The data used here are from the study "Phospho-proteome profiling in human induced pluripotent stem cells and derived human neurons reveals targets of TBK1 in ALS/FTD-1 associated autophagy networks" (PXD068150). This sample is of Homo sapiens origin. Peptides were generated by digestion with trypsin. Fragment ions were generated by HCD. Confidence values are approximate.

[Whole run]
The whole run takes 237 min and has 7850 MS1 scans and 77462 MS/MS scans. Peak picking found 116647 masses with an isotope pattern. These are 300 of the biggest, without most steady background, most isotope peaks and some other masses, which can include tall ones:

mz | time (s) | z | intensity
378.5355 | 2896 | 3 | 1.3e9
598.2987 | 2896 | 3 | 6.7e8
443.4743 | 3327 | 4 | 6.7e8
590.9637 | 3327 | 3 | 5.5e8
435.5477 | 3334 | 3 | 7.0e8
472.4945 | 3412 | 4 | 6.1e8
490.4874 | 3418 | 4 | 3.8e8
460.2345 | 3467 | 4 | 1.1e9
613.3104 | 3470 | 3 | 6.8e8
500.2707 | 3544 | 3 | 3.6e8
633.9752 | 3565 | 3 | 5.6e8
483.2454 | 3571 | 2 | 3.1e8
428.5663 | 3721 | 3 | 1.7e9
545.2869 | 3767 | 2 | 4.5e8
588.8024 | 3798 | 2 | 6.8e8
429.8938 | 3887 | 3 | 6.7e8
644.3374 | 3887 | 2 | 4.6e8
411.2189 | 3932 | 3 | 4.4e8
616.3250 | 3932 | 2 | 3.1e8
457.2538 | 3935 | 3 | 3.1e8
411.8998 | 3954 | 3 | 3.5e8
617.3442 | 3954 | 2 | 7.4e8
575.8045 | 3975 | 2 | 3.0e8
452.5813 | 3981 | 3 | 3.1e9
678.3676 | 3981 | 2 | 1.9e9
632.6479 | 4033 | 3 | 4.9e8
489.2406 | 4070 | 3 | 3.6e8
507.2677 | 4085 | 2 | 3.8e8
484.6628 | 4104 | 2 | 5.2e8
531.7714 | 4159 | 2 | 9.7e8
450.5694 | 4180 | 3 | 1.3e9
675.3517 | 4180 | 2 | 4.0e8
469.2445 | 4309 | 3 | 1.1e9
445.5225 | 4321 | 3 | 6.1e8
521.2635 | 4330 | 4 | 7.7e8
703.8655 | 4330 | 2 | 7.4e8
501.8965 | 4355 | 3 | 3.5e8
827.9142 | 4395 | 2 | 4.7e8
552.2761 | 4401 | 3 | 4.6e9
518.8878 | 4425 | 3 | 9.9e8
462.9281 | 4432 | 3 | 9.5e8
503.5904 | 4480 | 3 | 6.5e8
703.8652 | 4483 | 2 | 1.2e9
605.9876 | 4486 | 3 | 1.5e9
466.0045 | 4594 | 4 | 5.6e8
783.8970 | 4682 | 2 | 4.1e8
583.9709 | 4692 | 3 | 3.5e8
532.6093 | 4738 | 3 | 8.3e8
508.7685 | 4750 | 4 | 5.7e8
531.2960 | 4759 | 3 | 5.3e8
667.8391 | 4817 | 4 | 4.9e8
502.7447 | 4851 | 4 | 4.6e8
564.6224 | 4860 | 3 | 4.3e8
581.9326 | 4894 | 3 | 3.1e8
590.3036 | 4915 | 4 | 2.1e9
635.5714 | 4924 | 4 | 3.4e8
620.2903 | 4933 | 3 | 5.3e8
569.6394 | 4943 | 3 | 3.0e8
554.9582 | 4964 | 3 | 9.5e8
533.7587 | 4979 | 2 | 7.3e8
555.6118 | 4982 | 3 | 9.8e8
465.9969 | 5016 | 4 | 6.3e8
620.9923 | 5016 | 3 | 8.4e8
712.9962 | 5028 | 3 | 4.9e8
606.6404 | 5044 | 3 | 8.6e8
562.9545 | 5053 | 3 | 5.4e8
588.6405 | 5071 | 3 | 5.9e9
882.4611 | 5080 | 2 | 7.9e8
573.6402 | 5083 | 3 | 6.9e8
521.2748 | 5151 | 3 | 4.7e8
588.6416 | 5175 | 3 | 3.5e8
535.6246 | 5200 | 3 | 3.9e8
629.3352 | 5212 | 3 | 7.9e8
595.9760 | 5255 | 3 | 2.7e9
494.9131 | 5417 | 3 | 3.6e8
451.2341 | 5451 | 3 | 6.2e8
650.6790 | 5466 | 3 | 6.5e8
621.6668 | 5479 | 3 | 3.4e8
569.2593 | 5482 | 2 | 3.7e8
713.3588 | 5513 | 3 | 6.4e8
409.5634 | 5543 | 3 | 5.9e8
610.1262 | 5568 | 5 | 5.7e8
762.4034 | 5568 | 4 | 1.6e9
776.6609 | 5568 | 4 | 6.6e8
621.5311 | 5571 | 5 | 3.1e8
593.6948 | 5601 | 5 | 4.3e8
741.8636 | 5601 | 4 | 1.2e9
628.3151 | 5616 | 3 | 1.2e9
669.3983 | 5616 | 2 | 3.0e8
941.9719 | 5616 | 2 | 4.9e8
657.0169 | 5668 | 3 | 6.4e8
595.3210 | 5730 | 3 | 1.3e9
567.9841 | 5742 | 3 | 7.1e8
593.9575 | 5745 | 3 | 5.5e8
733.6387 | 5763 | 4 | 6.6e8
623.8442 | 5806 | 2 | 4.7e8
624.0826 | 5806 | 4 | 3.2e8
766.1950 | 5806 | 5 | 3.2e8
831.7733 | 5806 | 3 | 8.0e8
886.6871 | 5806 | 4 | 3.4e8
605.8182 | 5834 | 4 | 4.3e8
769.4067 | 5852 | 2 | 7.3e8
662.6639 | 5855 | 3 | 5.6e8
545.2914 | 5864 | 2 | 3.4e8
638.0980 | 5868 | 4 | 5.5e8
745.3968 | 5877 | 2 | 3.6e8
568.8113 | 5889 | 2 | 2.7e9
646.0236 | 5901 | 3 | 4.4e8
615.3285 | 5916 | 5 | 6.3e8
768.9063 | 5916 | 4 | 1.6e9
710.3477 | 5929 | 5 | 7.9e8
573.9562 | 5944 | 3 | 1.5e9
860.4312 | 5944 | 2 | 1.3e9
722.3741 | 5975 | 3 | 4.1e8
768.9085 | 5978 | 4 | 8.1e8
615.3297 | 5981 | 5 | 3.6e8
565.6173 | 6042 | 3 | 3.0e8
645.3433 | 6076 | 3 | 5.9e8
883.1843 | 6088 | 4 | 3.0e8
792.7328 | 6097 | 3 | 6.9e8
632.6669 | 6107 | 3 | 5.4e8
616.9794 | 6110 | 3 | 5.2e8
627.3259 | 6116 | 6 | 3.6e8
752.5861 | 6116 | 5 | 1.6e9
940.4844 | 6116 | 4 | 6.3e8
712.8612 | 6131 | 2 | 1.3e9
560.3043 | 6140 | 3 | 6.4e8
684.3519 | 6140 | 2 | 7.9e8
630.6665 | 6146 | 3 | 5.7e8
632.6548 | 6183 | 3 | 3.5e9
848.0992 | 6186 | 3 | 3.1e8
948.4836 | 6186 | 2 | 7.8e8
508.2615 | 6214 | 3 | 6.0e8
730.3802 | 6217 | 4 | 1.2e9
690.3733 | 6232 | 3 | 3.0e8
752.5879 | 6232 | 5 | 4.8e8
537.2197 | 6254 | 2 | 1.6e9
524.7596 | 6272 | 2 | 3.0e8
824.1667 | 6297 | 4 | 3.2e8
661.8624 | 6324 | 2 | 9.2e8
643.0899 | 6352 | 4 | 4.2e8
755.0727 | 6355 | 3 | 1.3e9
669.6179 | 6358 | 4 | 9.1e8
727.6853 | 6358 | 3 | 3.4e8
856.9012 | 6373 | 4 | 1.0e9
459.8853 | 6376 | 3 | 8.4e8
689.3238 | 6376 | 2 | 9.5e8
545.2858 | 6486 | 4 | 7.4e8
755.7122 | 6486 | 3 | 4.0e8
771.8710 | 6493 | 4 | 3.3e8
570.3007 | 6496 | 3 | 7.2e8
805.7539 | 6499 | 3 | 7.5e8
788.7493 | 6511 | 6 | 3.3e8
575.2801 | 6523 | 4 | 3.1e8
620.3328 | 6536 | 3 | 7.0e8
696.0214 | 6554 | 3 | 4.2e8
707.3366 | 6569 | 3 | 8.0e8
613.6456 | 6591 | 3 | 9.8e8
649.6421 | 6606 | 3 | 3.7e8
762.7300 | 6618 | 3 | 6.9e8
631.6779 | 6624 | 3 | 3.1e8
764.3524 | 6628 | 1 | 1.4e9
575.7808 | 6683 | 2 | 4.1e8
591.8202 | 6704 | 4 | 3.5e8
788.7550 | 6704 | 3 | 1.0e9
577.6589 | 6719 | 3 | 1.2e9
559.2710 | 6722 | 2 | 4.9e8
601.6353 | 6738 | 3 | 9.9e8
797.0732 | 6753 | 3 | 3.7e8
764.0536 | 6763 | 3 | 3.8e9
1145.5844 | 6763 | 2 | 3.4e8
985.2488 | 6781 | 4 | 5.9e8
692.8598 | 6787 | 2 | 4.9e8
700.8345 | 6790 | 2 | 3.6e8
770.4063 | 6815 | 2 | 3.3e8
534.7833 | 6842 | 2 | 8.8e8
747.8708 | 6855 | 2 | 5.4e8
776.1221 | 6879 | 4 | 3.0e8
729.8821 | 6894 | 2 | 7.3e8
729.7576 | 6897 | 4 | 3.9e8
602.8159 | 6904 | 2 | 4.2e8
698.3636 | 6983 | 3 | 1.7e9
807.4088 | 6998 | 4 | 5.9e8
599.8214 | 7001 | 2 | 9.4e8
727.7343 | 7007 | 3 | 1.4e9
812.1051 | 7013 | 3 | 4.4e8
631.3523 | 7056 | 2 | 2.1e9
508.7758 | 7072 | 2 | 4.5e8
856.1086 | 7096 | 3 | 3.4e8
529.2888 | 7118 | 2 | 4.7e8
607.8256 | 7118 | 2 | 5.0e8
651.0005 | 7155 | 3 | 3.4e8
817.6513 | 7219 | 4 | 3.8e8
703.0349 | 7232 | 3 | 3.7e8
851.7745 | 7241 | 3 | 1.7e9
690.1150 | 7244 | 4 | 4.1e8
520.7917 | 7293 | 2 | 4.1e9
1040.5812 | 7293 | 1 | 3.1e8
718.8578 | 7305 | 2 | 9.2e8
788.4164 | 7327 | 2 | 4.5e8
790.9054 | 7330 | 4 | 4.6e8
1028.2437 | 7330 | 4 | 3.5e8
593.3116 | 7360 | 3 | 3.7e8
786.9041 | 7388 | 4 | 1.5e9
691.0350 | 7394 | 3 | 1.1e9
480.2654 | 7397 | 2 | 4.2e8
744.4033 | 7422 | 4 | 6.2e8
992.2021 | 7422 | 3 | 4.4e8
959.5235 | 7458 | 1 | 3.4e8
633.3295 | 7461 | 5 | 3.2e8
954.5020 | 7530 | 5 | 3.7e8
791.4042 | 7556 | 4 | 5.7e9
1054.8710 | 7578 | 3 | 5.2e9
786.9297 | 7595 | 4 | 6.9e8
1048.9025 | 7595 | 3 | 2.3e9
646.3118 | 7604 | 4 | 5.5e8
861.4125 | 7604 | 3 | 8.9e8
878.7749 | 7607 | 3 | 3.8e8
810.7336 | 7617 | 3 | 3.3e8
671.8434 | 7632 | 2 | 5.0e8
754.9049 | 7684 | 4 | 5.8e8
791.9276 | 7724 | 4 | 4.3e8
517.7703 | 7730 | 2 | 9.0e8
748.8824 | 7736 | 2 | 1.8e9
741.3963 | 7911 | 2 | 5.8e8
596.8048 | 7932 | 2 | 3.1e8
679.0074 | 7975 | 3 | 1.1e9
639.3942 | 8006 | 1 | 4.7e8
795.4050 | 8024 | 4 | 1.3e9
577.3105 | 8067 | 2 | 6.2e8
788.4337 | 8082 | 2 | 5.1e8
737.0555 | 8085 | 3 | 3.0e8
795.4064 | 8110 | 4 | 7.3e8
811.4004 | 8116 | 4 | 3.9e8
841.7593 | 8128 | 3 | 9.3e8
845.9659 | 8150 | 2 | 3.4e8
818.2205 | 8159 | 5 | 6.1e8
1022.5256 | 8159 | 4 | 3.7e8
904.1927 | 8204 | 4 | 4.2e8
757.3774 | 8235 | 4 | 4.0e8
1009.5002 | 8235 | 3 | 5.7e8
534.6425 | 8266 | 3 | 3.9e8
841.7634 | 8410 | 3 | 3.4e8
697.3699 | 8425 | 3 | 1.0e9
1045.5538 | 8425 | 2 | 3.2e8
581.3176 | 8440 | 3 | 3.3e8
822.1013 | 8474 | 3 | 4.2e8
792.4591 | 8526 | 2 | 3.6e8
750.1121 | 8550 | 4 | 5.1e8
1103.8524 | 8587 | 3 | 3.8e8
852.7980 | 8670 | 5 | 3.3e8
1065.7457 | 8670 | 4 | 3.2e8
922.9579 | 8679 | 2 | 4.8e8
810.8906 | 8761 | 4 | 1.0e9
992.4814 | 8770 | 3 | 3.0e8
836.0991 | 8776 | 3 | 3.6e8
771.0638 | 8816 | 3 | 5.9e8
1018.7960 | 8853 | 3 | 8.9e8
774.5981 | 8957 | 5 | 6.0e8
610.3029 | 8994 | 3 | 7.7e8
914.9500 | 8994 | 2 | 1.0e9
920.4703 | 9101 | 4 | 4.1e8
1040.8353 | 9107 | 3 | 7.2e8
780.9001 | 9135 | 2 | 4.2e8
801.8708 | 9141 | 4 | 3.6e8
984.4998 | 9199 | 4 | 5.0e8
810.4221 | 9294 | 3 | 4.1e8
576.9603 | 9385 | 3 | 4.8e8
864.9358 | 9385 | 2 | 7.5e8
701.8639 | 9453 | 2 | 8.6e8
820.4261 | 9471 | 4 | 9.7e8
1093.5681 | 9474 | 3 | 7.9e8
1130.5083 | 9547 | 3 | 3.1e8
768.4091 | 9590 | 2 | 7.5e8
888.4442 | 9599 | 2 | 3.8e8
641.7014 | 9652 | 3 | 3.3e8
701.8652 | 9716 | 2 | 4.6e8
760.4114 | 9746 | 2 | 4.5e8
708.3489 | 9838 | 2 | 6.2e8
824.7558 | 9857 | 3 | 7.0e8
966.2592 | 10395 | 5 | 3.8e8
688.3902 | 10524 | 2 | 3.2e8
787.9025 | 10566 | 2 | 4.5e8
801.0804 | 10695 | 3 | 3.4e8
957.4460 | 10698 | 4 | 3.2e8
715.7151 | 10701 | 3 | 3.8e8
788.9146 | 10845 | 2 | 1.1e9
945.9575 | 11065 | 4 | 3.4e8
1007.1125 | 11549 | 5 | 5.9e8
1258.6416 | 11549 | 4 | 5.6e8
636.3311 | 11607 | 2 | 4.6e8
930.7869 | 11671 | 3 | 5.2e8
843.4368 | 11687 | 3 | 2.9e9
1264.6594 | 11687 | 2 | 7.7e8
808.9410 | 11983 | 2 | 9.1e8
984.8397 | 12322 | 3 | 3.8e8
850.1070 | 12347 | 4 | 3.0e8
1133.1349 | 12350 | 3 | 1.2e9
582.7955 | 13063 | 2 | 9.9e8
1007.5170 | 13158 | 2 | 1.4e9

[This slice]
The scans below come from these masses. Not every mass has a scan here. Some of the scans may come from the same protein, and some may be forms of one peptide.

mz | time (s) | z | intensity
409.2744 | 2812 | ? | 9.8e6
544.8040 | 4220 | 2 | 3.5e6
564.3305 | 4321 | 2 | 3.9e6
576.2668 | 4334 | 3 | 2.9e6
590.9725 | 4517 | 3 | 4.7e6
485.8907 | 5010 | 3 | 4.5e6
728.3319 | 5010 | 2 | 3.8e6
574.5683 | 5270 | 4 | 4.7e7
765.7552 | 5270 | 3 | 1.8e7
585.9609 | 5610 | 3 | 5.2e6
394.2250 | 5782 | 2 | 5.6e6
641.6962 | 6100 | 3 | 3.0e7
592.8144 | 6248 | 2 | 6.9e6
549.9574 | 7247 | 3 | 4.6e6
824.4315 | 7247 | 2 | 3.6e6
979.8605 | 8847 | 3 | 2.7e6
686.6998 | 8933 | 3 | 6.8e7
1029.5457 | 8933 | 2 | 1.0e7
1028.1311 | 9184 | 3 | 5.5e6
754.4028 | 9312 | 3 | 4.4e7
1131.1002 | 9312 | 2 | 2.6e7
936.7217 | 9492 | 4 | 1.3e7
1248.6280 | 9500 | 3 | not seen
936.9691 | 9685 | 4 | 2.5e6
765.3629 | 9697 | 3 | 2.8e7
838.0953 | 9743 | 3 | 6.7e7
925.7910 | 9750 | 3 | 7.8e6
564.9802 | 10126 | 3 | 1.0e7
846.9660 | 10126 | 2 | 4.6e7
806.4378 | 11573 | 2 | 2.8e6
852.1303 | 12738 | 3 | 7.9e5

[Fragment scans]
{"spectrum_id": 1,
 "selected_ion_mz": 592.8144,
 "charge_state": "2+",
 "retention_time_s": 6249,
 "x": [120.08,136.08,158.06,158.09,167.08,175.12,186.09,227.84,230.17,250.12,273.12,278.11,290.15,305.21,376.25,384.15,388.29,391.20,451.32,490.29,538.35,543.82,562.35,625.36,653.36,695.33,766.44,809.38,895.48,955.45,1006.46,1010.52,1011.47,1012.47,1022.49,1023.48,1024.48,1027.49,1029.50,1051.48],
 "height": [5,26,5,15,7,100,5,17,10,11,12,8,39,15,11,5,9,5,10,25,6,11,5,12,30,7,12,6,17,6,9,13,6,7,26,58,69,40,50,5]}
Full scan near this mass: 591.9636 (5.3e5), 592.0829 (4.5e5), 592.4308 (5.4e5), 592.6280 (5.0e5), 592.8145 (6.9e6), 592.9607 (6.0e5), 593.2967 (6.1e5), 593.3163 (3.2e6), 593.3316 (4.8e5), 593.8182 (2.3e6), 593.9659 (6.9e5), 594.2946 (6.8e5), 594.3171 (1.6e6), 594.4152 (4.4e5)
Possible sequences:
  [+304.2071]-ANYLEDR	99%
Protein: Syntaxin-binding protein 3 (STXBP3, O00186)
Labelled peaks:
175.12,y1
290.15,y2
695.33,y5
809.38,y6
376.25,b1
490.29,b2
653.36,b3
766.44,b4
895.48,b5
1010.52,b6
158.09,y1-17
273.12,y2-17
625.36,a3
250.12,int NY-28
278.11,int NY
391.20,int NYL
136.08,imm. Y
305.21,intact tag

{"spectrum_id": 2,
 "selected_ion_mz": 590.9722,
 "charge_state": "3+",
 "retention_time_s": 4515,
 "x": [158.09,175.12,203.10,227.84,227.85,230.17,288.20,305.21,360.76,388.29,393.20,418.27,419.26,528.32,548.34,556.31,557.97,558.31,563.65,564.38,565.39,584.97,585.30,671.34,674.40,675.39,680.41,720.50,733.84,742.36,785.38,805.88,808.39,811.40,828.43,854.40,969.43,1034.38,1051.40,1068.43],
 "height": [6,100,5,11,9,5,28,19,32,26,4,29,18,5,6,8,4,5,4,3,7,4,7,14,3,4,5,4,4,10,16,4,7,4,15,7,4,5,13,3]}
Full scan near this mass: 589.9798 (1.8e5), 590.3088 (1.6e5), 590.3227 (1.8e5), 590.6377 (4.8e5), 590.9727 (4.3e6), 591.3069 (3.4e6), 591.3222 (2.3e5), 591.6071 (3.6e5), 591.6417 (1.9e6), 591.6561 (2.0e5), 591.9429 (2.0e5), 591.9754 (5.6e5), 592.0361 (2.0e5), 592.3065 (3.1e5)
Possible sequences:
  [+304.2071]-NHDNC[+47.9847]DK[+304.2071]IR	90%
Protein: Syntaxin-binding protein 3 (STXBP3, O00186)
Labelled peaks:
175.12,y1
288.20,y2
720.50,y3
360.76,y3^2+
418.27,y4^2+
419.26,b1
556.31,b2
671.34,b3
785.38,b4
393.20,b4^2+
1051.40,b6
742.36,b7^2+
158.09,y1-17
1034.38,b6-17
733.84,b7-17^2+
528.32,a2
584.97,precursor-18^3+
585.30,precursor-17^3+
548.34,int DK[+304.2071]
305.21,intact tag

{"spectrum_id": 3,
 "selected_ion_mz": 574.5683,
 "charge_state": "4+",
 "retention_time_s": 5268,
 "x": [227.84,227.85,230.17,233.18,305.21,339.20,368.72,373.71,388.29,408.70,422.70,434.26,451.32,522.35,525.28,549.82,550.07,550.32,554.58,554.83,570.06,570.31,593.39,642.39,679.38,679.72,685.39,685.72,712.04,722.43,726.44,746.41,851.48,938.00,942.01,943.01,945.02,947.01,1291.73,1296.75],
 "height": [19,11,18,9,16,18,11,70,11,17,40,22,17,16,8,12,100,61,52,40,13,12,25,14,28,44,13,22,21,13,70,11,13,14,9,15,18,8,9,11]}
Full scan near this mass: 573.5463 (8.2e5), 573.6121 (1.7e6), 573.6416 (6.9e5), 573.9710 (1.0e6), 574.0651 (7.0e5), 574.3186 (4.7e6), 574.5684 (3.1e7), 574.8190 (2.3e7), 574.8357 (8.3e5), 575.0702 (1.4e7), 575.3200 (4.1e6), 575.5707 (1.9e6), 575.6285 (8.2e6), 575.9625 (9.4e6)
Possible sequences:
  [+304.2071]-ESRS[+79.9663]PAK[+304.2071]EEAAK[+304.2071]	99%
Protein: Fibrosin-1-like protein (FBRSL1, Q9HCM7)
Labelled peaks:
451.32,y1
522.35,y2
593.39,y3
722.43,y4
851.48,y5
642.39,y6^2+
726.44,y8^2+
434.26,b1
339.20,b3^2+
422.70,b4^2+
525.28,b8^3+
746.41,b4-98
373.71,b4-98^2+
550.07,precursor-98^4+
570.06,precursor-18^4+
570.31,precursor-17^4+
305.21,intact tag
550.32,precursor-98^4+ 13C

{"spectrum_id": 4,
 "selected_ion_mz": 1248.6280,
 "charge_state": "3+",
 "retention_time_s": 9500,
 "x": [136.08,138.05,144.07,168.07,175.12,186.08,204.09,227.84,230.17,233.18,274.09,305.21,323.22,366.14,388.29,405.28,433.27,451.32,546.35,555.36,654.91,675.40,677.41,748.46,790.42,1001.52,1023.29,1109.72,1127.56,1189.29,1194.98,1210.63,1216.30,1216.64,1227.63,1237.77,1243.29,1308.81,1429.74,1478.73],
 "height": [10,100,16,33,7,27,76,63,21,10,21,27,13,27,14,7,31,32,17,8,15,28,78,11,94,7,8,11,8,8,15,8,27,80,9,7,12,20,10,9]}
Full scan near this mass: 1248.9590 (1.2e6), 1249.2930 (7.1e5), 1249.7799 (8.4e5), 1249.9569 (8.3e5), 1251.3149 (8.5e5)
Possible sequences:
  [+304.2071]-QLEDPNGS[+79.9663]FSNAEM[+15.9949]SELSVAQK[+304.2071]PEK[+304.2071]	45%
  [+304.2071]-QLEDPNGSFS[+79.9663]NAEM[+15.9949]SELSVAQK[+304.2071]PEK[+304.2071]	20%
  [+304.2071]-QLEDPNGSFSNAEM[+15.9949]S[+79.9663]ELSVAQK[+304.2071]PEK[+304.2071]	15%
  [+304.2071]-QLEDPNGSFSNAEM[+15.9949]SELS[+79.9663]VAQK[+304.2071]PEK[+304.2071]	10%
Protein: Zinc finger CCCH domain-containing protein 14 (ZC3H14, Q6PJT7)
Labelled peaks, taking the likeliest candidate:
451.32,y1
677.41,y3
1109.72,y4
555.36,y4^2+
1237.77,y5
1308.81,y6
654.91,y6^2+
433.27,b1
546.35,b2
675.40,b3
790.42,b4
1001.52,b6
1127.56,b8-98
405.28,a1
305.21,intact tag

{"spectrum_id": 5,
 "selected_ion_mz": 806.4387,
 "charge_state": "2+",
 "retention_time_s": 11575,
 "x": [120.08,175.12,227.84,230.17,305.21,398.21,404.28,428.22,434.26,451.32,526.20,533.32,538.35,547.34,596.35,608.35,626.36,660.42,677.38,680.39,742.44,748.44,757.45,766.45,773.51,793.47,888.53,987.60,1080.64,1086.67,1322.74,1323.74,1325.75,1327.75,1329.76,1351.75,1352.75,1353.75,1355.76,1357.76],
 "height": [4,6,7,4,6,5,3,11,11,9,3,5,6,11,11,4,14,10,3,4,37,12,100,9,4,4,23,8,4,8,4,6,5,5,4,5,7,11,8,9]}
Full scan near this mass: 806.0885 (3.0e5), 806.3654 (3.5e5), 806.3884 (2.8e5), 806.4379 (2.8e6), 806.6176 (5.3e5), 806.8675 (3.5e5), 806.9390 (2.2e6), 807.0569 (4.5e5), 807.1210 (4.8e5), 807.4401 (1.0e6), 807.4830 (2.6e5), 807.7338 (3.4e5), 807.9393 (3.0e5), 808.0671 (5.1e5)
Possible sequences:
  [+304.2071]-ELILDVVPS[+79.9663]SR	50%
  [+304.2071]-ELILDVVPSS[+79.9663]R	50%
Protein: BCL-6 corepressor-like protein 1 (BCORL1, Q5H9F3)
Labelled peaks, taking the likeliest candidate:
175.12,y1
526.20,y4
434.26,b1
547.34,b2
660.42,b3
773.51,b4
888.53,b5
987.60,b6
1086.67,b7
428.22,y4-98
626.36,y6-98
1080.64,y10-98
757.45,precursor-98^2+
305.21,intact tag

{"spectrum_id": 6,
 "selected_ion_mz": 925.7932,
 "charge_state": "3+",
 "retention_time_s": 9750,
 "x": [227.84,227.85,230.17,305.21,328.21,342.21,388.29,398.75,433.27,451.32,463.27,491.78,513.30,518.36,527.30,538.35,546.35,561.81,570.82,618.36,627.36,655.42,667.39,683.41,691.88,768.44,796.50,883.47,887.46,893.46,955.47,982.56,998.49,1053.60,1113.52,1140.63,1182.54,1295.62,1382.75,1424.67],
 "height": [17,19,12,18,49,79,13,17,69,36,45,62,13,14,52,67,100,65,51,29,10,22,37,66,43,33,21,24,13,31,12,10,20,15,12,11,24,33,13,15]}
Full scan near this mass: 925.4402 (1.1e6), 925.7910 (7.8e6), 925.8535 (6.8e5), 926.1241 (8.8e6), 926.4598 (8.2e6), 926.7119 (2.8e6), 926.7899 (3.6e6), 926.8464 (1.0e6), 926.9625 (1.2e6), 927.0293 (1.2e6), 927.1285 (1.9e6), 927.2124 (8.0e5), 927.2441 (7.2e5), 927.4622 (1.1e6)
Possible sequences:
  [+304.2071]-QLHLEGASLELS[+79.9663]DDDTESK[+304.2071]	99%
Protein: Myosin-10 (MYH10, P35580)
Labelled peaks:
451.32,y1
538.35,y2
667.39,y3
768.44,y4
883.47,y5
998.49,y6
1113.52,y7
433.27,b1
546.35,b2
683.41,b3
342.21,b3^2+
796.50,b4
398.75,b4^2+
463.27,b5^2+
982.56,b6
491.78,b6^2+
1053.60,b7
527.30,b7^2+
1140.63,b8
570.82,b8^2+
627.36,b9^2+
1382.75,b10
691.88,b10^2+
1182.54,y8-98
1295.62,y9-98
1424.67,y10-98
561.81,b8-18^2+
618.36,b9-18^2+
955.47,b15-98^2+
518.36,a2
655.42,a3
305.21,intact tag

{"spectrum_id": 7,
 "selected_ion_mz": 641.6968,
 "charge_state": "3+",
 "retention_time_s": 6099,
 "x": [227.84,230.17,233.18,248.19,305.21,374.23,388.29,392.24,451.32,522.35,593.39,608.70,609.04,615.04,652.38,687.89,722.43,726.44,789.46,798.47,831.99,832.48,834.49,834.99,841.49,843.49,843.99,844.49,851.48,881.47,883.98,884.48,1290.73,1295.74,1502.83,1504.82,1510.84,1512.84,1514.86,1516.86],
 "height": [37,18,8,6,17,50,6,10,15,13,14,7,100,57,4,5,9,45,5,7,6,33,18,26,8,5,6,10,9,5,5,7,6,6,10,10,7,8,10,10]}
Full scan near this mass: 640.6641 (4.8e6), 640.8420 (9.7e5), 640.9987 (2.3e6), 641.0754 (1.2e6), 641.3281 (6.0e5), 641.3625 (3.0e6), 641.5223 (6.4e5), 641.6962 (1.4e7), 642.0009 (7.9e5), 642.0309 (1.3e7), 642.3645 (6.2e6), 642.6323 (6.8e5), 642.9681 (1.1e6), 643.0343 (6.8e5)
Compared with scan 3, the neutral mass is about 372.18 Da lighter. Shared peaks include that scan's y1, y2, y3, y4, y5 and y8^2+.
Possible sequences:
  [+304.2071]-S[+79.9663]PAK[+304.2071]EEAAK[+304.2071]	99%
Protein: Fibrosin-1-like protein (FBRSL1, Q9HCM7)
Labelled peaks:
451.32,y1
522.35,y2
593.39,y3
722.43,y4
851.48,y5
726.44,y8^2+
652.38,b7-98^2+
687.89,b8-98^2+
609.04,precursor-98^3+
305.21,intact tag

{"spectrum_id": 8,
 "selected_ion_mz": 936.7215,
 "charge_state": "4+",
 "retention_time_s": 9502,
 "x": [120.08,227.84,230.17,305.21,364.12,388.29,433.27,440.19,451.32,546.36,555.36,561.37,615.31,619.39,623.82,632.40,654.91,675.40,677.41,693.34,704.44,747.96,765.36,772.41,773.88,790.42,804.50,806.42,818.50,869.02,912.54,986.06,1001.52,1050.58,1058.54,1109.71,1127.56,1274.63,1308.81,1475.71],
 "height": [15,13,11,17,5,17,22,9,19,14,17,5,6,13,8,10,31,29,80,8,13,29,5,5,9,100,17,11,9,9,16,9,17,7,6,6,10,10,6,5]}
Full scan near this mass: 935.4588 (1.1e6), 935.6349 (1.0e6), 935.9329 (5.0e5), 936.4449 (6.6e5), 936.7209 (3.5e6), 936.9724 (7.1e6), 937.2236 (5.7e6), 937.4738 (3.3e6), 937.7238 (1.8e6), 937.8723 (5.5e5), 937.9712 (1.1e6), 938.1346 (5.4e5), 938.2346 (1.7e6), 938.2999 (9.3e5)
Possible sequences:
  [+304.2071]-QLEDPNGS[+79.9663]FSNAEM[+15.9949]SELSVAQK[+304.2071]PEK[+304.2071]	80%
  [+304.2071]-QLEDPNGSFS[+79.9663]NAEM[+15.9949]SELSVAQK[+304.2071]PEK[+304.2071]	15%
Protein: Zinc finger CCCH domain-containing protein 14 (ZC3H14, Q6PJT7)
Labelled peaks, taking the likeliest candidate:
451.32,y1
677.41,y3
1109.71,y4
555.36,y4^2+
619.39,y5^2+
1308.81,y6
654.91,y6^2+
704.44,y7^2+
747.96,y8^2+
804.50,y9^2+
869.02,y10^2+
912.54,y11^2+
986.06,y12^2+
1050.58,y13^2+
433.27,b1
546.36,b2
675.40,b3
790.42,b4
1001.52,b6
1058.54,b7
772.41,b4-18
1127.56,b8-98
1274.63,b9-98
1475.71,b11-98
364.12,int EM[+15.9949]S
561.37,int QK[+304.2071]
632.40,int AQK[+304.2071]
120.08,imm. F
305.21,intact tag

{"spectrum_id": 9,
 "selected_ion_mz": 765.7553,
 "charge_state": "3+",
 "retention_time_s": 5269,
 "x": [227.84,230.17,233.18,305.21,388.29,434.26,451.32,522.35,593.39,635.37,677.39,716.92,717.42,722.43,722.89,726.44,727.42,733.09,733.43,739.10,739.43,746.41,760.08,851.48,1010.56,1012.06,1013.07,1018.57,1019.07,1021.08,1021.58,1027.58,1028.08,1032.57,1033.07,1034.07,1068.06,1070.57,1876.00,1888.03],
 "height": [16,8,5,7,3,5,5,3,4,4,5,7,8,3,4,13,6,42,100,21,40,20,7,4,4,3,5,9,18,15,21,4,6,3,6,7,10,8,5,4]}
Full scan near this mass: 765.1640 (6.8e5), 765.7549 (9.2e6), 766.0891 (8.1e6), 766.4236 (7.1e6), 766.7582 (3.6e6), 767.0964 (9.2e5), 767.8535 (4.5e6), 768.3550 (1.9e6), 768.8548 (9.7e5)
Same neutral mass as scan 3, in a different charge state and at about the same time. Recurring here: that scan's b1, y1, y2, y3, y4, y5 and y8^2+.
Possible sequences:
  [+304.2071]-ESRS[+79.9663]PAK[+304.2071]EEAAK[+304.2071]	98%
Protein: Fibrosin-1-like protein (FBRSL1, Q9HCM7)
Labelled peaks:
451.32,y1
522.35,y2
593.39,y3
722.43,y4
851.48,y5
726.44,y8^2+
434.26,b1
677.39,b3
722.89,b7^2+
717.42,y8-18^2+
746.41,b4-98
733.09,precursor-98^3+
760.08,precursor-17^3+
305.21,intact tag
733.43,precursor-98^3+ 13C

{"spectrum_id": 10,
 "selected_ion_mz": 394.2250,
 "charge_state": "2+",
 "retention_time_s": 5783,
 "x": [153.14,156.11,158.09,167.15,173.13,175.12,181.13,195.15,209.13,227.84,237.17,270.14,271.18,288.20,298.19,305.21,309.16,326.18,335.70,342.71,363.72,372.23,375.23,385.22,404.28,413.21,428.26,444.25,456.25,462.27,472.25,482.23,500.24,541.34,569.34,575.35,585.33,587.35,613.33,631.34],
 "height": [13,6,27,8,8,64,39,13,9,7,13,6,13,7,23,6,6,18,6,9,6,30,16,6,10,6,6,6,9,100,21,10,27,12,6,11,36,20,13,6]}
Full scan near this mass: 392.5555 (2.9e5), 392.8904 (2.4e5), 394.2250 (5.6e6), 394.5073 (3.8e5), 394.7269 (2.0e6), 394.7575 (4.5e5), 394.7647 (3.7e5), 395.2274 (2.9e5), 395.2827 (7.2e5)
Possible sequences: unidentified

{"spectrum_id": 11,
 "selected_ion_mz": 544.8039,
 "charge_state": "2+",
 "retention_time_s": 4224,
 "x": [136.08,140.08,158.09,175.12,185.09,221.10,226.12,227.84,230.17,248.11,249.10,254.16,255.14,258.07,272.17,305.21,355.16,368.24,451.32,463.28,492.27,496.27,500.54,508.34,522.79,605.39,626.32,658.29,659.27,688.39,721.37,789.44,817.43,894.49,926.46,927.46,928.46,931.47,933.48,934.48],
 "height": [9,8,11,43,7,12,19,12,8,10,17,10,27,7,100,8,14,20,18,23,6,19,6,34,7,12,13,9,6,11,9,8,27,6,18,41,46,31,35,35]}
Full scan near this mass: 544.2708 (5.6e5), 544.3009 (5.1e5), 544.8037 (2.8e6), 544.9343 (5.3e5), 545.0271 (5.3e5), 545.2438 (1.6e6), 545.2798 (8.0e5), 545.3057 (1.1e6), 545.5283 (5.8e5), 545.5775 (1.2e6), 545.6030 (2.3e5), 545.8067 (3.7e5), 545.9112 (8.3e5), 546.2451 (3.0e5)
Possible sequences:
  [+304.2071]-GTPQEPR	65%
  something unlisted	35%
Protein: Glutaredoxin-3 (GLRX3, O76003), if the peptide is right
Labelled peaks:
175.12,y1
272.17,y2
626.32,y5
463.28,b2
688.39,b4
817.43,b5
158.09,y1-17
254.16,y2-18
255.14,y2-17
789.44,a5
355.16,int PQE
305.21,intact tag

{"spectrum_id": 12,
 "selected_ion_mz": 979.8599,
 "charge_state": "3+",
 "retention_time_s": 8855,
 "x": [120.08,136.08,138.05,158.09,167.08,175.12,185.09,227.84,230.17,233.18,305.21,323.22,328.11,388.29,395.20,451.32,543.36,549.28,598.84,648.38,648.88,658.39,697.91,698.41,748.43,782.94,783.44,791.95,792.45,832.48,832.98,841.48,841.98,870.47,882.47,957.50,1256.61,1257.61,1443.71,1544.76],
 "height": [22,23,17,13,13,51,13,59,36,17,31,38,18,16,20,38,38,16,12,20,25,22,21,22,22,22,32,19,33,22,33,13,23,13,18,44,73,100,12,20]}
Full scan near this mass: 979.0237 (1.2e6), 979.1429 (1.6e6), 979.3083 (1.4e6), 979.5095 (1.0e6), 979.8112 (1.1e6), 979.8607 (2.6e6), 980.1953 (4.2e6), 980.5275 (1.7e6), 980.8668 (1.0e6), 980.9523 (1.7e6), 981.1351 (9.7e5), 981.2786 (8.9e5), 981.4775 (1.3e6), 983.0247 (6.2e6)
Possible sequences:
  [+304.2071]-EDK[+304.2071]GTGVVTSVPSDSPDDIAALR	99%
Protein: Leucine--tRNA ligase, cytoplasmic (LARS1, Q9P2J5)
Labelled peaks:
175.12,y1
543.36,y5
658.39,y6
870.47,y8
957.50,y9
1256.61,y12
549.28,b2
598.84,b6^2+
648.38,b7^2+
697.91,b8^2+
748.43,b9^2+
791.95,b10^2+
841.48,b11^2+
158.09,y1-17
782.94,b10-18^2+
832.48,b11-18^2+
167.08,int PS-18
185.09,int PS
328.11,int PDD
305.21,intact tag
648.88,b7^2+ 13C
698.41,b8^2+ 13C
783.44,b10-18^2+ 13C
792.45,b10^2+ 13C
832.98,b11-18^2+ 13C
841.98,b11^2+ 13C
1257.61,y12 13C

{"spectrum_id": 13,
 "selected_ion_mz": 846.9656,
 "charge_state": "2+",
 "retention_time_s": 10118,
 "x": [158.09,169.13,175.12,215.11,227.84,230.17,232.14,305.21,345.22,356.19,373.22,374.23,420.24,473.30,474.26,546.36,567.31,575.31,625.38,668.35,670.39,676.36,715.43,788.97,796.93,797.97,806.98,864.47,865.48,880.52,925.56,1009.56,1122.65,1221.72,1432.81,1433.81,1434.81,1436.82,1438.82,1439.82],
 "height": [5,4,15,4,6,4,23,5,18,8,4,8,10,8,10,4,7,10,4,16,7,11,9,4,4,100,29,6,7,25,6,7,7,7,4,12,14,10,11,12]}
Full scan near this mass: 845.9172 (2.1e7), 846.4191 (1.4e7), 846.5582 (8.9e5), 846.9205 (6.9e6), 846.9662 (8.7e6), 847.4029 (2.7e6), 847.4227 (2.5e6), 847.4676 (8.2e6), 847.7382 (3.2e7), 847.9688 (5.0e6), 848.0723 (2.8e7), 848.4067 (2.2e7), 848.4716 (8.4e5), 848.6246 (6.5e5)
Possible sequences:
  [+304.2071]-S[+79.9663]VIEPLPVTPTR	99%
Protein: Serine/threonine-protein kinase PAK 1 (PAK1, Q13153)
Labelled peaks:
175.12,y1
373.22,y3
474.26,y4
670.39,y6
880.52,y8
1009.56,y9
1122.65,y10
1221.72,y11
158.09,y1-17
356.19,y3-17
473.30,b2-98
715.43,b4-98
925.56,b6-98
797.97,precursor-98^2+
305.21,intact tag

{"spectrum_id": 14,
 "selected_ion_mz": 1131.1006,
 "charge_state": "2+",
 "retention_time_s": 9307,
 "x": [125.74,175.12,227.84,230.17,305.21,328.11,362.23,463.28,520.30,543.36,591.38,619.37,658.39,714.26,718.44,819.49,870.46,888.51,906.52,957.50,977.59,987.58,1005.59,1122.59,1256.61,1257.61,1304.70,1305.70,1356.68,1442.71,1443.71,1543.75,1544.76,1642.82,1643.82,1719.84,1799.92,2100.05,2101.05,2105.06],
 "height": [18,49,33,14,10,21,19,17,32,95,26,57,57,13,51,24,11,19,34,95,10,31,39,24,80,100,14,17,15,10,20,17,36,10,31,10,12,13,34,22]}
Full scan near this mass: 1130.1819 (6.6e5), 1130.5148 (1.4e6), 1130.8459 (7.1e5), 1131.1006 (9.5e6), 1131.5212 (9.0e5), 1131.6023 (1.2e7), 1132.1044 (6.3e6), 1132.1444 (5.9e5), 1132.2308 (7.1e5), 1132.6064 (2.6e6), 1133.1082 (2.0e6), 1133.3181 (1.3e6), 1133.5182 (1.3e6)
Relative to scan 12, the neutral mass is about 676.37 Da lighter. Recurring here: scan 12's y1, y5, y6, y8, y9 and y12.
Possible sequences:
  [+304.2071]-GTGVVTSVPSDSPDDIAALR	99%
Protein: Leucine--tRNA ligase, cytoplasmic (LARS1, Q9P2J5)
Labelled peaks:
175.12,y1
543.36,y5
658.39,y6
870.46,y8
957.50,y9
1256.61,y12
1442.71,y14
1543.75,y15
1642.82,y16
362.23,b1
463.28,b2
520.30,b3
619.37,b4
718.44,b5
819.49,b6
906.52,b7
1005.59,b8
1304.70,b11
888.51,b7-18
987.58,b8-18
591.38,a4
977.59,a8
1122.59,precursor-17^2+
328.11,int PDD
305.21,intact tag
1257.61,y12 13C
1305.70,b11 13C

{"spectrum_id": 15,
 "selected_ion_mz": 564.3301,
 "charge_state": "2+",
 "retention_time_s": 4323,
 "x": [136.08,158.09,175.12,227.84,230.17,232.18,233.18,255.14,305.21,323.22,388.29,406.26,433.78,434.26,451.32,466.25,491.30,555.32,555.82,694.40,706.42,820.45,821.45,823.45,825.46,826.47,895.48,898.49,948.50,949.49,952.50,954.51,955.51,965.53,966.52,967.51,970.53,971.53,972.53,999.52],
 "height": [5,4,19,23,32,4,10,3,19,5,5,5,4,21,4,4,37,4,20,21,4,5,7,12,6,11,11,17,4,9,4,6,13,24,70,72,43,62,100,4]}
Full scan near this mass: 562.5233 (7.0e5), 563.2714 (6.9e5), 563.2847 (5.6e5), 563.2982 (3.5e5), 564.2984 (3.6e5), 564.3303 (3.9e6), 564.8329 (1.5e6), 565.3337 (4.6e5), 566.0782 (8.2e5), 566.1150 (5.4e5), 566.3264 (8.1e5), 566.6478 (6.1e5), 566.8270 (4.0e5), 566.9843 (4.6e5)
Possible sequences: unidentified

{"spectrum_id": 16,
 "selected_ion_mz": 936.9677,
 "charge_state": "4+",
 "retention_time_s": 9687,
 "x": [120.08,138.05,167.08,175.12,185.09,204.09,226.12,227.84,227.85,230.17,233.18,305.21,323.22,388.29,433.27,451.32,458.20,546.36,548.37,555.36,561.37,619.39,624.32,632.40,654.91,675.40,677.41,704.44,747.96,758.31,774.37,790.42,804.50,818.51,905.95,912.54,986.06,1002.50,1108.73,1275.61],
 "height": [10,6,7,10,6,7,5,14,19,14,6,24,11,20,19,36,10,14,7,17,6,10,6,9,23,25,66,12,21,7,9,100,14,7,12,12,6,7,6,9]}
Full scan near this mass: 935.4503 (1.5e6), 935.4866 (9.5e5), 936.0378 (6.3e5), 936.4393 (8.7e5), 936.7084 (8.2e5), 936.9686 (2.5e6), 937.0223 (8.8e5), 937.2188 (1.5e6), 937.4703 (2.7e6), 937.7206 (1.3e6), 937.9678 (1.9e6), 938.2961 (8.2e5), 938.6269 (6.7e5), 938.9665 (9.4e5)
Possible sequences:
  [+304.2071]-QLEDPN[+0.9840]GS[+79.9663]FSNAEM[+15.9949]SELSVAQK[+304.2071]PEK[+304.2071]	90%
Protein: Zinc finger CCCH domain-containing protein 14 (ZC3H14, Q6PJT7)
Labelled peaks:
451.32,y1
677.41,y3
555.36,y4^2+
619.39,y5^2+
654.91,y6^2+
704.44,y7^2+
747.96,y8^2+
804.50,y9^2+
912.54,y11^2+
986.06,y12^2+
433.27,b1
546.36,b2
675.40,b3
790.42,b4
1002.50,b6
1275.61,b9-98
561.37,int QK[+304.2071]
632.40,int AQK[+304.2071]
120.08,imm. F
305.21,intact tag

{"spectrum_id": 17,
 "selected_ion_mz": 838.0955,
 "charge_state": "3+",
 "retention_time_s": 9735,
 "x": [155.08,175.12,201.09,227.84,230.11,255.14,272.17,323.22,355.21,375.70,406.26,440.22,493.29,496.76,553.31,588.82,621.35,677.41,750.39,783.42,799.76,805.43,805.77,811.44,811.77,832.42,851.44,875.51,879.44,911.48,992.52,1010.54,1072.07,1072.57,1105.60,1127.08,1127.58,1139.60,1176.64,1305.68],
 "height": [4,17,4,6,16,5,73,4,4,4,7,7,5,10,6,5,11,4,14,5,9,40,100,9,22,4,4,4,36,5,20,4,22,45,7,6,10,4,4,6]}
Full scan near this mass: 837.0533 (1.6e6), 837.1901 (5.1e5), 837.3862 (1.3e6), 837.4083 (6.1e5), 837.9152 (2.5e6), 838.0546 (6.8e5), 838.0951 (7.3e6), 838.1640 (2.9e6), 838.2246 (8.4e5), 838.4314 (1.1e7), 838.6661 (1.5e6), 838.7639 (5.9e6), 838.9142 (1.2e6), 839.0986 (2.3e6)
Possible sequences:
  [+304.2071]-TSQEELLAEVVQGQSRT[+79.9663]PR	95%
Protein: Zinc finger CCCH domain-containing protein 14 (ZC3H14, Q6PJT7)
Labelled peaks:
175.12,y1
272.17,y2
406.26,b1
493.29,b2
621.35,b3
750.39,b4
879.44,b5
992.52,b6
1105.60,b7
1176.64,b8
1305.68,b9
255.14,y2-17
355.21,y3-98
783.42,y7-98
911.48,y8-98
1010.54,y9-98
1072.07,b17-98^2+
851.44,a5
805.43,precursor-98^3+
832.42,precursor-17^3+
201.09,int AE
805.77,precursor-98^3+ 13C
1072.57,b17-98^2+ 13C

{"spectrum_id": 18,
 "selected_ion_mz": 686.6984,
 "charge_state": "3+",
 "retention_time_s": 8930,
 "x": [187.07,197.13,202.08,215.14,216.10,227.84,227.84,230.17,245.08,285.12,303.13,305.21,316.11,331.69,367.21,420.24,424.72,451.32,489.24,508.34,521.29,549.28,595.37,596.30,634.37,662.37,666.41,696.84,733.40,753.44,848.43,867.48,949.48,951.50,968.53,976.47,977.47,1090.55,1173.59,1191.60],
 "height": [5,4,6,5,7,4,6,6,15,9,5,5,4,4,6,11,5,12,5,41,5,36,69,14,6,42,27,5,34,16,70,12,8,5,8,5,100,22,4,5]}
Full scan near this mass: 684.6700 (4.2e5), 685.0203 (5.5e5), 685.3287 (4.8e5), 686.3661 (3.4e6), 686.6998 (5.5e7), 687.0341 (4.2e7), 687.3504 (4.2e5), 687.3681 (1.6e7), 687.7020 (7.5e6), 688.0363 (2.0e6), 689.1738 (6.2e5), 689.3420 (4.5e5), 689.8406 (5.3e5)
Possible sequences:
  [+304.2071]-DELADEITNSASGK[+304.2071]	99%
Protein: Myosin-10 (MYH10, P35580)
Labelled peaks:
451.32,y1
508.34,y2
595.37,y3
666.41,y4
753.44,y5
867.48,y6
968.53,y7
420.24,b1
549.28,b2
662.37,b3
733.40,b4
848.43,b5
977.47,b6
1090.55,b7
1191.60,b8
951.50,y7-17
1173.59,b8-18
521.29,a2
634.37,a3
949.48,a6
187.07,int AD
197.13,int IT-18
202.08,int NS
215.14,int IT
216.10,int TN
245.08,int DE
285.12,int TNS-18
303.13,int TNS
316.11,int ADE
305.21,intact tag

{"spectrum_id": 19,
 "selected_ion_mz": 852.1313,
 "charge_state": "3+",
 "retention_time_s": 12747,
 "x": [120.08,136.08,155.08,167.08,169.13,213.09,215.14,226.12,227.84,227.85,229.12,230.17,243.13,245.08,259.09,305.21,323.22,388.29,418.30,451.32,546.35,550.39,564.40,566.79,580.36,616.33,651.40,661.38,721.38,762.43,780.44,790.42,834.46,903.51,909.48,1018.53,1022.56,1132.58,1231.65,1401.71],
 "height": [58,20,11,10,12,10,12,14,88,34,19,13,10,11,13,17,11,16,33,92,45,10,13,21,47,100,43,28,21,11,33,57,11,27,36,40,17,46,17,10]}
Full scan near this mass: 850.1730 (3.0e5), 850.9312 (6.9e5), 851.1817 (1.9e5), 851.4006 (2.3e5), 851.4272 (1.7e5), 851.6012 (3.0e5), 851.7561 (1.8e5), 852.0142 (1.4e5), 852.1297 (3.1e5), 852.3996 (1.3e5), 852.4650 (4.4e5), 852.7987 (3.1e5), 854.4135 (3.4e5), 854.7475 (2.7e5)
Possible sequences:
  [+304.2071]-LQN[+0.9840]ELDNVSTLLEEAEK[+304.2071]	99%
Protein: Myosin-10 (MYH10, P35580)
Labelled peaks:
451.32,y1
580.36,y2
651.40,y3
780.44,y4
909.48,y5
1022.56,y6
418.30,b1
546.35,b2
661.38,b3
790.42,b4
903.51,b5
1018.53,b6
1132.58,b7
1231.65,b8
762.43,y4-18
1401.71,b10-18
215.14,int TL
229.12,int LD
243.13,int EL
245.08,int N[+0.9840]E
259.09,int EE
305.21,intact tag

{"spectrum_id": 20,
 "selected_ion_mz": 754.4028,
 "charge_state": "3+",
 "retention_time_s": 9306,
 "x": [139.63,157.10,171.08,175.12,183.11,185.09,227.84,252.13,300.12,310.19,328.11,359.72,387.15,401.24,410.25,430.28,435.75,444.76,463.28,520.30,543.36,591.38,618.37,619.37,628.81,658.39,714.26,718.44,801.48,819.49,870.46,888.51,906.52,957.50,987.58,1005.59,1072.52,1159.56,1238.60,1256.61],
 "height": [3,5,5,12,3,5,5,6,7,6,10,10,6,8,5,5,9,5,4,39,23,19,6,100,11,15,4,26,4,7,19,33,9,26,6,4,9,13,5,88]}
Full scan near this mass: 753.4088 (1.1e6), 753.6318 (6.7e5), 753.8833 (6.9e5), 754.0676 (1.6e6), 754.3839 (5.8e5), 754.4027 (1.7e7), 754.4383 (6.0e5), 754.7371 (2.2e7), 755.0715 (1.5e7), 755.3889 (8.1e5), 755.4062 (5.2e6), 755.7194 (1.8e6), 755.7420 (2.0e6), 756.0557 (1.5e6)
Same neutral mass as scan 14, in a different charge state and at about the same time. The peaks in common include scan 14's b7, b8, y1, y5, y6, y8, y9 and y12.
Possible sequences:
  [+304.2071]-GTGVVTSVPSDSPDDIAALR	99%
Protein: Leucine--tRNA ligase, cytoplasmic (LARS1, Q9P2J5)
Labelled peaks:
175.12,y1
430.28,y4
543.36,y5
658.39,y6
870.46,y8
957.50,y9
1072.52,y10
1159.56,y11
1256.61,y12
628.81,y12^2+
463.28,b2
520.30,b3
619.37,b4
718.44,b5
819.49,b6
906.52,b7
1005.59,b8
1238.60,y12-18
801.48,b6-18
888.51,b7-18
987.58,b8-18
591.38,a4
157.10,int GV
185.09,int PS
300.12,int PSD
328.11,int PDD
387.15,int PSDS

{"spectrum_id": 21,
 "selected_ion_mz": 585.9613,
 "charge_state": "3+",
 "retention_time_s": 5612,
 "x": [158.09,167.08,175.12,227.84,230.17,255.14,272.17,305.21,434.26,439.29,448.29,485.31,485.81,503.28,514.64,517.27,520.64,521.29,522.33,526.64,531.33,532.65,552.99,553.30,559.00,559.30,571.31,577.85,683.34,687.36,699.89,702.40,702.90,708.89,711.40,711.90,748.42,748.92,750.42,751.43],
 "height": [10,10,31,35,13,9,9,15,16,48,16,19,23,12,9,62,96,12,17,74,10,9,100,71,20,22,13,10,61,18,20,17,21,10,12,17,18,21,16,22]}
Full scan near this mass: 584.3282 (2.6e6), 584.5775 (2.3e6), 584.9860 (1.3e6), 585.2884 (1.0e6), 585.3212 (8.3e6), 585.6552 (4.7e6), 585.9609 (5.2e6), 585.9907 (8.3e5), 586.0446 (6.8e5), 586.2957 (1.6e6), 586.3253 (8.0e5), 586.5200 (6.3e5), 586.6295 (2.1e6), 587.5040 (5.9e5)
Possible sequences:
  [+304.2071]-K[+304.2071]AS[+79.9663]PS[+79.9663]PSSAR	90%
Protein: Coiled-coil domain-containing protein 177 (CCDC177, Q9NQR7)
Labelled peaks:
175.12,y1
517.27,y5
158.09,y1-17
683.34,y7-98
439.29,b3-98^2+
571.31,b5-98^2+
553.30,precursor-98^3+
305.21,intact tag

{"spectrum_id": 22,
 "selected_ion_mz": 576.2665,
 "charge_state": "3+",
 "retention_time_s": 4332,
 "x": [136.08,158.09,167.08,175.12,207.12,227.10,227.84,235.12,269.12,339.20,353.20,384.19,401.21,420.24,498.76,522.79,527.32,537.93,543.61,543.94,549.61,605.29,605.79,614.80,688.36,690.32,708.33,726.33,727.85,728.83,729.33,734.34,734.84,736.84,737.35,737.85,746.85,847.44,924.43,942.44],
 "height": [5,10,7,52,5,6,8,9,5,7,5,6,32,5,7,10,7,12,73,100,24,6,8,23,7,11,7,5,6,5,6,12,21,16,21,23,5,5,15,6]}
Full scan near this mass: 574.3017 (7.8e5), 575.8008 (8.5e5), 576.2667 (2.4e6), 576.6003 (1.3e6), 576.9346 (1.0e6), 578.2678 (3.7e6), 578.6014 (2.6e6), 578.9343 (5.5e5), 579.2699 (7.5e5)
Possible sequences:
  [+304.2071]-DREPHGYS[+79.9663]PER	99%
Protein: Fibrosin-1-like protein (FBRSL1, Q9HCM7)
Labelled peaks:
175.12,y1
401.21,y3
420.24,b1
353.20,b3^2+
498.76,b6^2+
158.09,y1-17
384.19,y3-17
690.32,y6-98
924.43,y8-98
605.29,y10-98^2+
688.36,b3-17
614.80,b8-98^2+
727.85,b10-98^2+
543.61,precursor-98^3+
207.12,int PH-28
227.10,int EP
235.12,int PH
136.08,imm. Y
543.94,precursor-98^3+ 13C
605.79,y10-98^2+ 13C

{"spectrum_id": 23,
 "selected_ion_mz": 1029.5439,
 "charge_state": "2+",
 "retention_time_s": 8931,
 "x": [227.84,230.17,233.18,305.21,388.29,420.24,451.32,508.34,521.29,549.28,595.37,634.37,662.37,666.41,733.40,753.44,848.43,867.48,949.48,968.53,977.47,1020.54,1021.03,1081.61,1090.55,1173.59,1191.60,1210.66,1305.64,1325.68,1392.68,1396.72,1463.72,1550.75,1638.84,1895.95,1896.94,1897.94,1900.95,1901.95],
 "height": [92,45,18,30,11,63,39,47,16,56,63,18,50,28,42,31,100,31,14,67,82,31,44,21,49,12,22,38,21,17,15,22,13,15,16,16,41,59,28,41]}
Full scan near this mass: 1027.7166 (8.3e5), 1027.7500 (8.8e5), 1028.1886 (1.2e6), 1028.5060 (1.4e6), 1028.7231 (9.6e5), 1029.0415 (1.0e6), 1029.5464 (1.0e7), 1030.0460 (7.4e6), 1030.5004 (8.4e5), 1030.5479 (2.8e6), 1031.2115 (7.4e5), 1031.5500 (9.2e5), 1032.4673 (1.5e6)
Same neutral mass as scan 18, at another charge and at about the same time. Recurring here: that scan's b8, y1, y2, y3, y4, y5, y6 and y7.
Possible sequences:
  [+304.2071]-DELADEITNSASGK[+304.2071]	99%
Protein: Myosin-10 (MYH10, P35580)
Labelled peaks:
451.32,y1
508.34,y2
595.37,y3
666.41,y4
753.44,y5
867.48,y6
968.53,y7
1081.61,y8
1210.66,y9
1325.68,y10
1396.72,y11
1638.84,y13
420.24,b1
549.28,b2
662.37,b3
733.40,b4
848.43,b5
977.47,b6
1090.55,b7
1191.60,b8
1305.64,b9
1392.68,b10
1463.72,b11
1550.75,b12
1173.59,b8-18
521.29,a2
634.37,a3
949.48,a6
1020.54,precursor-18^2+
1021.03,precursor-17^2+
305.21,intact tag

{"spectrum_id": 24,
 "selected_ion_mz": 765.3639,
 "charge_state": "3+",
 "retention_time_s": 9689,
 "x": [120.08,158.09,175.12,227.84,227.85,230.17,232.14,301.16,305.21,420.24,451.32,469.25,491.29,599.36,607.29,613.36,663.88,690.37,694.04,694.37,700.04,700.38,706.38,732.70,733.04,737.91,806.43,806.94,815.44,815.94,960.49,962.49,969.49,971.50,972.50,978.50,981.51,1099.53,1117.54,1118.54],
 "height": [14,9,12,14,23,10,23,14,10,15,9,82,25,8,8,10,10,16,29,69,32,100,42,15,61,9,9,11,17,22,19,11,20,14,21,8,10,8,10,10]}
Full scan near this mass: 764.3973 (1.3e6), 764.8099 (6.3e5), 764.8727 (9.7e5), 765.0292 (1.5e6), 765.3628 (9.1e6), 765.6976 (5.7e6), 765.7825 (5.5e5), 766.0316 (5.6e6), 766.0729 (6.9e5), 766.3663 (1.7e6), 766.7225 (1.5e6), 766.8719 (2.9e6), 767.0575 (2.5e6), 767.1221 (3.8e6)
Possible sequences:
  [+304.2071]-DK[+304.2071]EPFTFSS[+79.9663]PAS[+79.9663]GR	80%
  [+304.2071]-DK[+304.2071]EPFTFS[+79.9663]SPAS[+79.9663]GR	15%
Protein: Transcription initiation factor TFIID subunit 2 (TAF2, Q6P1X5)
Labelled peaks, taking the likeliest candidate:
175.12,y1
232.14,y2
420.24,b1
491.29,b3^2+
613.36,b5^2+
663.88,b6^2+
158.09,y1-17
301.16,y3-98
469.25,y5-98
815.44,b9-98^2+
732.70,precursor-98^3+
120.08,imm. F
305.21,intact tag
815.94,b9-98^2+ 13C

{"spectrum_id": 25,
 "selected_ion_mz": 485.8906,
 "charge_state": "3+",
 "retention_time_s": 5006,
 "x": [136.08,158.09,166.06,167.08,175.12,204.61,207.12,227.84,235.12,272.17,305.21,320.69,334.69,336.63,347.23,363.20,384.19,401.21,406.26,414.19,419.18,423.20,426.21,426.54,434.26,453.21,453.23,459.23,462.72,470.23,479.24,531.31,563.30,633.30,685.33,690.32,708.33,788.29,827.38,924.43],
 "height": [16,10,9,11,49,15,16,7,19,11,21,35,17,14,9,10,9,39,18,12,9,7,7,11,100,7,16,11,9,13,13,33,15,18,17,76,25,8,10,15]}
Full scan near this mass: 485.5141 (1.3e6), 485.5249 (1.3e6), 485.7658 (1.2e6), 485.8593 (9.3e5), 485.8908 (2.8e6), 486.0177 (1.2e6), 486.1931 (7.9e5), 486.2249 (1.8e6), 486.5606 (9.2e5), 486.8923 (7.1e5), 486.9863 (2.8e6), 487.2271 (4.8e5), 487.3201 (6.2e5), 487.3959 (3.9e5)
Compared with scan 22, the neutral mass is about 271.13 Da lighter. Recurring here: that scan's y1 and y3. Moved by the same mass, divided by the ion's charge: scan 22's b6^2+ to 363.20 (b4^2+ here).
Possible sequences:
  [+304.2071]-EPHGYS[+79.9663]PER	99%
Protein: Fibrosin-1-like protein (FBRSL1, Q9HCM7)
Labelled peaks:
175.12,y1
401.21,y3
788.29,y6
434.26,b1
531.31,b2
334.69,b3^2+
363.20,b4^2+
158.09,y1-17
384.19,y3-17
470.23,y4-98
633.30,y5-98
690.32,y6-98
827.38,y7-98
414.19,y7-98^2+
924.43,y8-98
462.72,y8-98^2+
479.24,b6-98^2+
406.26,a1
453.23,precursor-98^3+
207.12,int PH-28
235.12,int PH
136.08,imm. Y
305.21,intact tag

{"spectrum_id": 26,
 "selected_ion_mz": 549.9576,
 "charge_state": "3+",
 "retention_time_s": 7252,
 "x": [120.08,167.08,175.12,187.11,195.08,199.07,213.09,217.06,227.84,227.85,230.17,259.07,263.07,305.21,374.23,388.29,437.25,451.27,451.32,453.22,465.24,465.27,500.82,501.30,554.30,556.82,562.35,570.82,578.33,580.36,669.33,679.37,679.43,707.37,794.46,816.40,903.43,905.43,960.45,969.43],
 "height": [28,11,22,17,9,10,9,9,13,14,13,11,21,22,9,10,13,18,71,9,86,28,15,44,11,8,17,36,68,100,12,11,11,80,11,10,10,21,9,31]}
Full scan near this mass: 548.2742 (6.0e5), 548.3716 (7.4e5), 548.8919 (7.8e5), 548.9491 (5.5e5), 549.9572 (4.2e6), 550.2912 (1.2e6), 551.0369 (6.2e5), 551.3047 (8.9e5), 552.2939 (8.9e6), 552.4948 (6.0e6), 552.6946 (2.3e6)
Possible sequences:
  [+304.2071]-C[+57.0215]LEM[+15.9949]DVEK[+304.2071]	99%
Protein: Serine/threonine-protein kinase PAK 1 (PAK1, Q13153) (or a close relative)
Labelled peaks:
451.32,y1
580.36,y2
679.43,y3
794.46,y4
465.24,b1
578.33,b2
707.37,b3
969.43,b5
562.35,y2-18
905.43,b5-64
437.25,a1
679.37,a3
263.07,int M[+15.9949]D
305.21,intact tag

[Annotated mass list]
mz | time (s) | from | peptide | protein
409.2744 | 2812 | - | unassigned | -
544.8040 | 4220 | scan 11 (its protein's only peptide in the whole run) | [+304.2071]-GTPQEPR (uncertain) | GLRX3, if the peptide is right (rests on one peptide)
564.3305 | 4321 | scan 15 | unassigned | -
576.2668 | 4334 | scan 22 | [+304.2071]-DREPHGYS[+79.9663]PER | FBRSL1
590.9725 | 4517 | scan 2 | [+304.2071]-NHDNC[+47.9847]DK[+304.2071]IR | STXBP3
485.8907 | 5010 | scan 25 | [+304.2071]-EPHGYS[+79.9663]PER | FBRSL1
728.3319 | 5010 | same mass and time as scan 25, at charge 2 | [+304.2071]-EPHGYS[+79.9663]PER | FBRSL1
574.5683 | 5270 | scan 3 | [+304.2071]-ESRS[+79.9663]PAK[+304.2071]EEAAK[+304.2071] | FBRSL1
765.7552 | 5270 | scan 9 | [+304.2071]-ESRS[+79.9663]PAK[+304.2071]EEAAK[+304.2071] | FBRSL1
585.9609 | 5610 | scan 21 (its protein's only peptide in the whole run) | [+304.2071]-K[+304.2071]AS[+79.9663]PS[+79.9663]PSSAR | CCDC177 (rests on one peptide)
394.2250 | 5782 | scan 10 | unassigned | -
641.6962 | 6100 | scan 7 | [+304.2071]-S[+79.9663]PAK[+304.2071]EEAAK[+304.2071] | FBRSL1
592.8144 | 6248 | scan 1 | [+304.2071]-ANYLEDR | STXBP3
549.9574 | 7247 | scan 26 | [+304.2071]-C[+57.0215]LEM[+15.9949]DVEK[+304.2071] | PAK1 (or a close relative)
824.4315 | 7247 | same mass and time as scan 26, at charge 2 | [+304.2071]-C[+57.0215]LEM[+15.9949]DVEK[+304.2071] | PAK1 (or a close relative)
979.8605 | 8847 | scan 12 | [+304.2071]-EDK[+304.2071]GTGVVTSVPSDSPDDIAALR | LARS1
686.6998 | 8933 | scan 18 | [+304.2071]-DELADEITNSASGK[+304.2071] | MYH10
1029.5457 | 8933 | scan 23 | [+304.2071]-DELADEITNSASGK[+304.2071] | MYH10
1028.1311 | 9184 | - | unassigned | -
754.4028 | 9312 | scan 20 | [+304.2071]-GTGVVTSVPSDSPDDIAALR | LARS1
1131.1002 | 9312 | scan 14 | [+304.2071]-GTGVVTSVPSDSPDDIAALR | LARS1
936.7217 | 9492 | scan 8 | [+304.2071]-QLEDPNGS[+79.9663]FSNAEM[+15.9949]SELSVAQK[+304.2071]PEK[+304.2071] (site uncertain) | ZC3H14
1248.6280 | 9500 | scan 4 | [+304.2071]-QLEDPNGS[+79.9663]FSNAEM[+15.9949]SELSVAQK[+304.2071]PEK[+304.2071] (site uncertain) | ZC3H14
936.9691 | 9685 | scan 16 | [+304.2071]-QLEDPN[+0.9840]GS[+79.9663]FSNAEM[+15.9949]SELSVAQK[+304.2071]PEK[+304.2071] | ZC3H14
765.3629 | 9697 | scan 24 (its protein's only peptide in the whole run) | [+304.2071]-DK[+304.2071]EPFTFSS[+79.9663]PAS[+79.9663]GR (site uncertain) | TAF2 (rests on one peptide)
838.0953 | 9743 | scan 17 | [+304.2071]-TSQEELLAEVVQGQSRT[+79.9663]PR | ZC3H14
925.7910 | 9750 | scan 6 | [+304.2071]-QLHLEGASLELS[+79.9663]DDDTESK[+304.2071] | MYH10
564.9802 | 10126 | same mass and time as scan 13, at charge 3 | [+304.2071]-S[+79.9663]VIEPLPVTPTR | PAK1
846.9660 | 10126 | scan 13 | [+304.2071]-S[+79.9663]VIEPLPVTPTR | PAK1
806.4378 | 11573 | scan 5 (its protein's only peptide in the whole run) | [+304.2071]-ELILDVVPS[+79.9663]SR (site uncertain) | BCORL1 (rests on one peptide)
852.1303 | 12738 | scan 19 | [+304.2071]-LQN[+0.9840]ELDNVSTLLEEAEK[+304.2071] | MYH10

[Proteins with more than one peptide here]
- Scans 1 and 2: 2 peptides of Syntaxin-binding protein 3 (STXBP3, O00186). These scans cover residues 398-406 and 519-525 of its 592 residues.
- Scans 3, 7, 9, 22 and 25: 4 peptides of Fibrosin-1-like protein (FBRSL1, Q9HCM7). These scans cover residues 827-838 and 930-940 of its 1045 residues.
- Scans 4, 8, 16 and 17: 2 peptides of Zinc finger CCCH domain-containing protein 14 (ZC3H14, Q6PJT7). These scans cover residues 389-407 and 572-596 of its 736 residues.
- Scans 6, 18, 19 and 23: 3 peptides of Myosin-10 (MYH10, P35580). These scans cover residues 1285-1301, 1711-1724 and 1945-1963 of its 1976 residues.
- Scans 12, 14 and 20: 2 peptides of Leucine--tRNA ligase, cytoplasmic (LARS1, Q9P2J5). These scans cover residues 382-404 of its 1176 residues.
- Scans 13 and 26: 2 peptides of Serine/threonine-protein kinase PAK 1 (PAK1, Q13153). These scans cover residues 204-215 and 501-508 of its 545 residues. 1 of the peptides could also come from a close relative.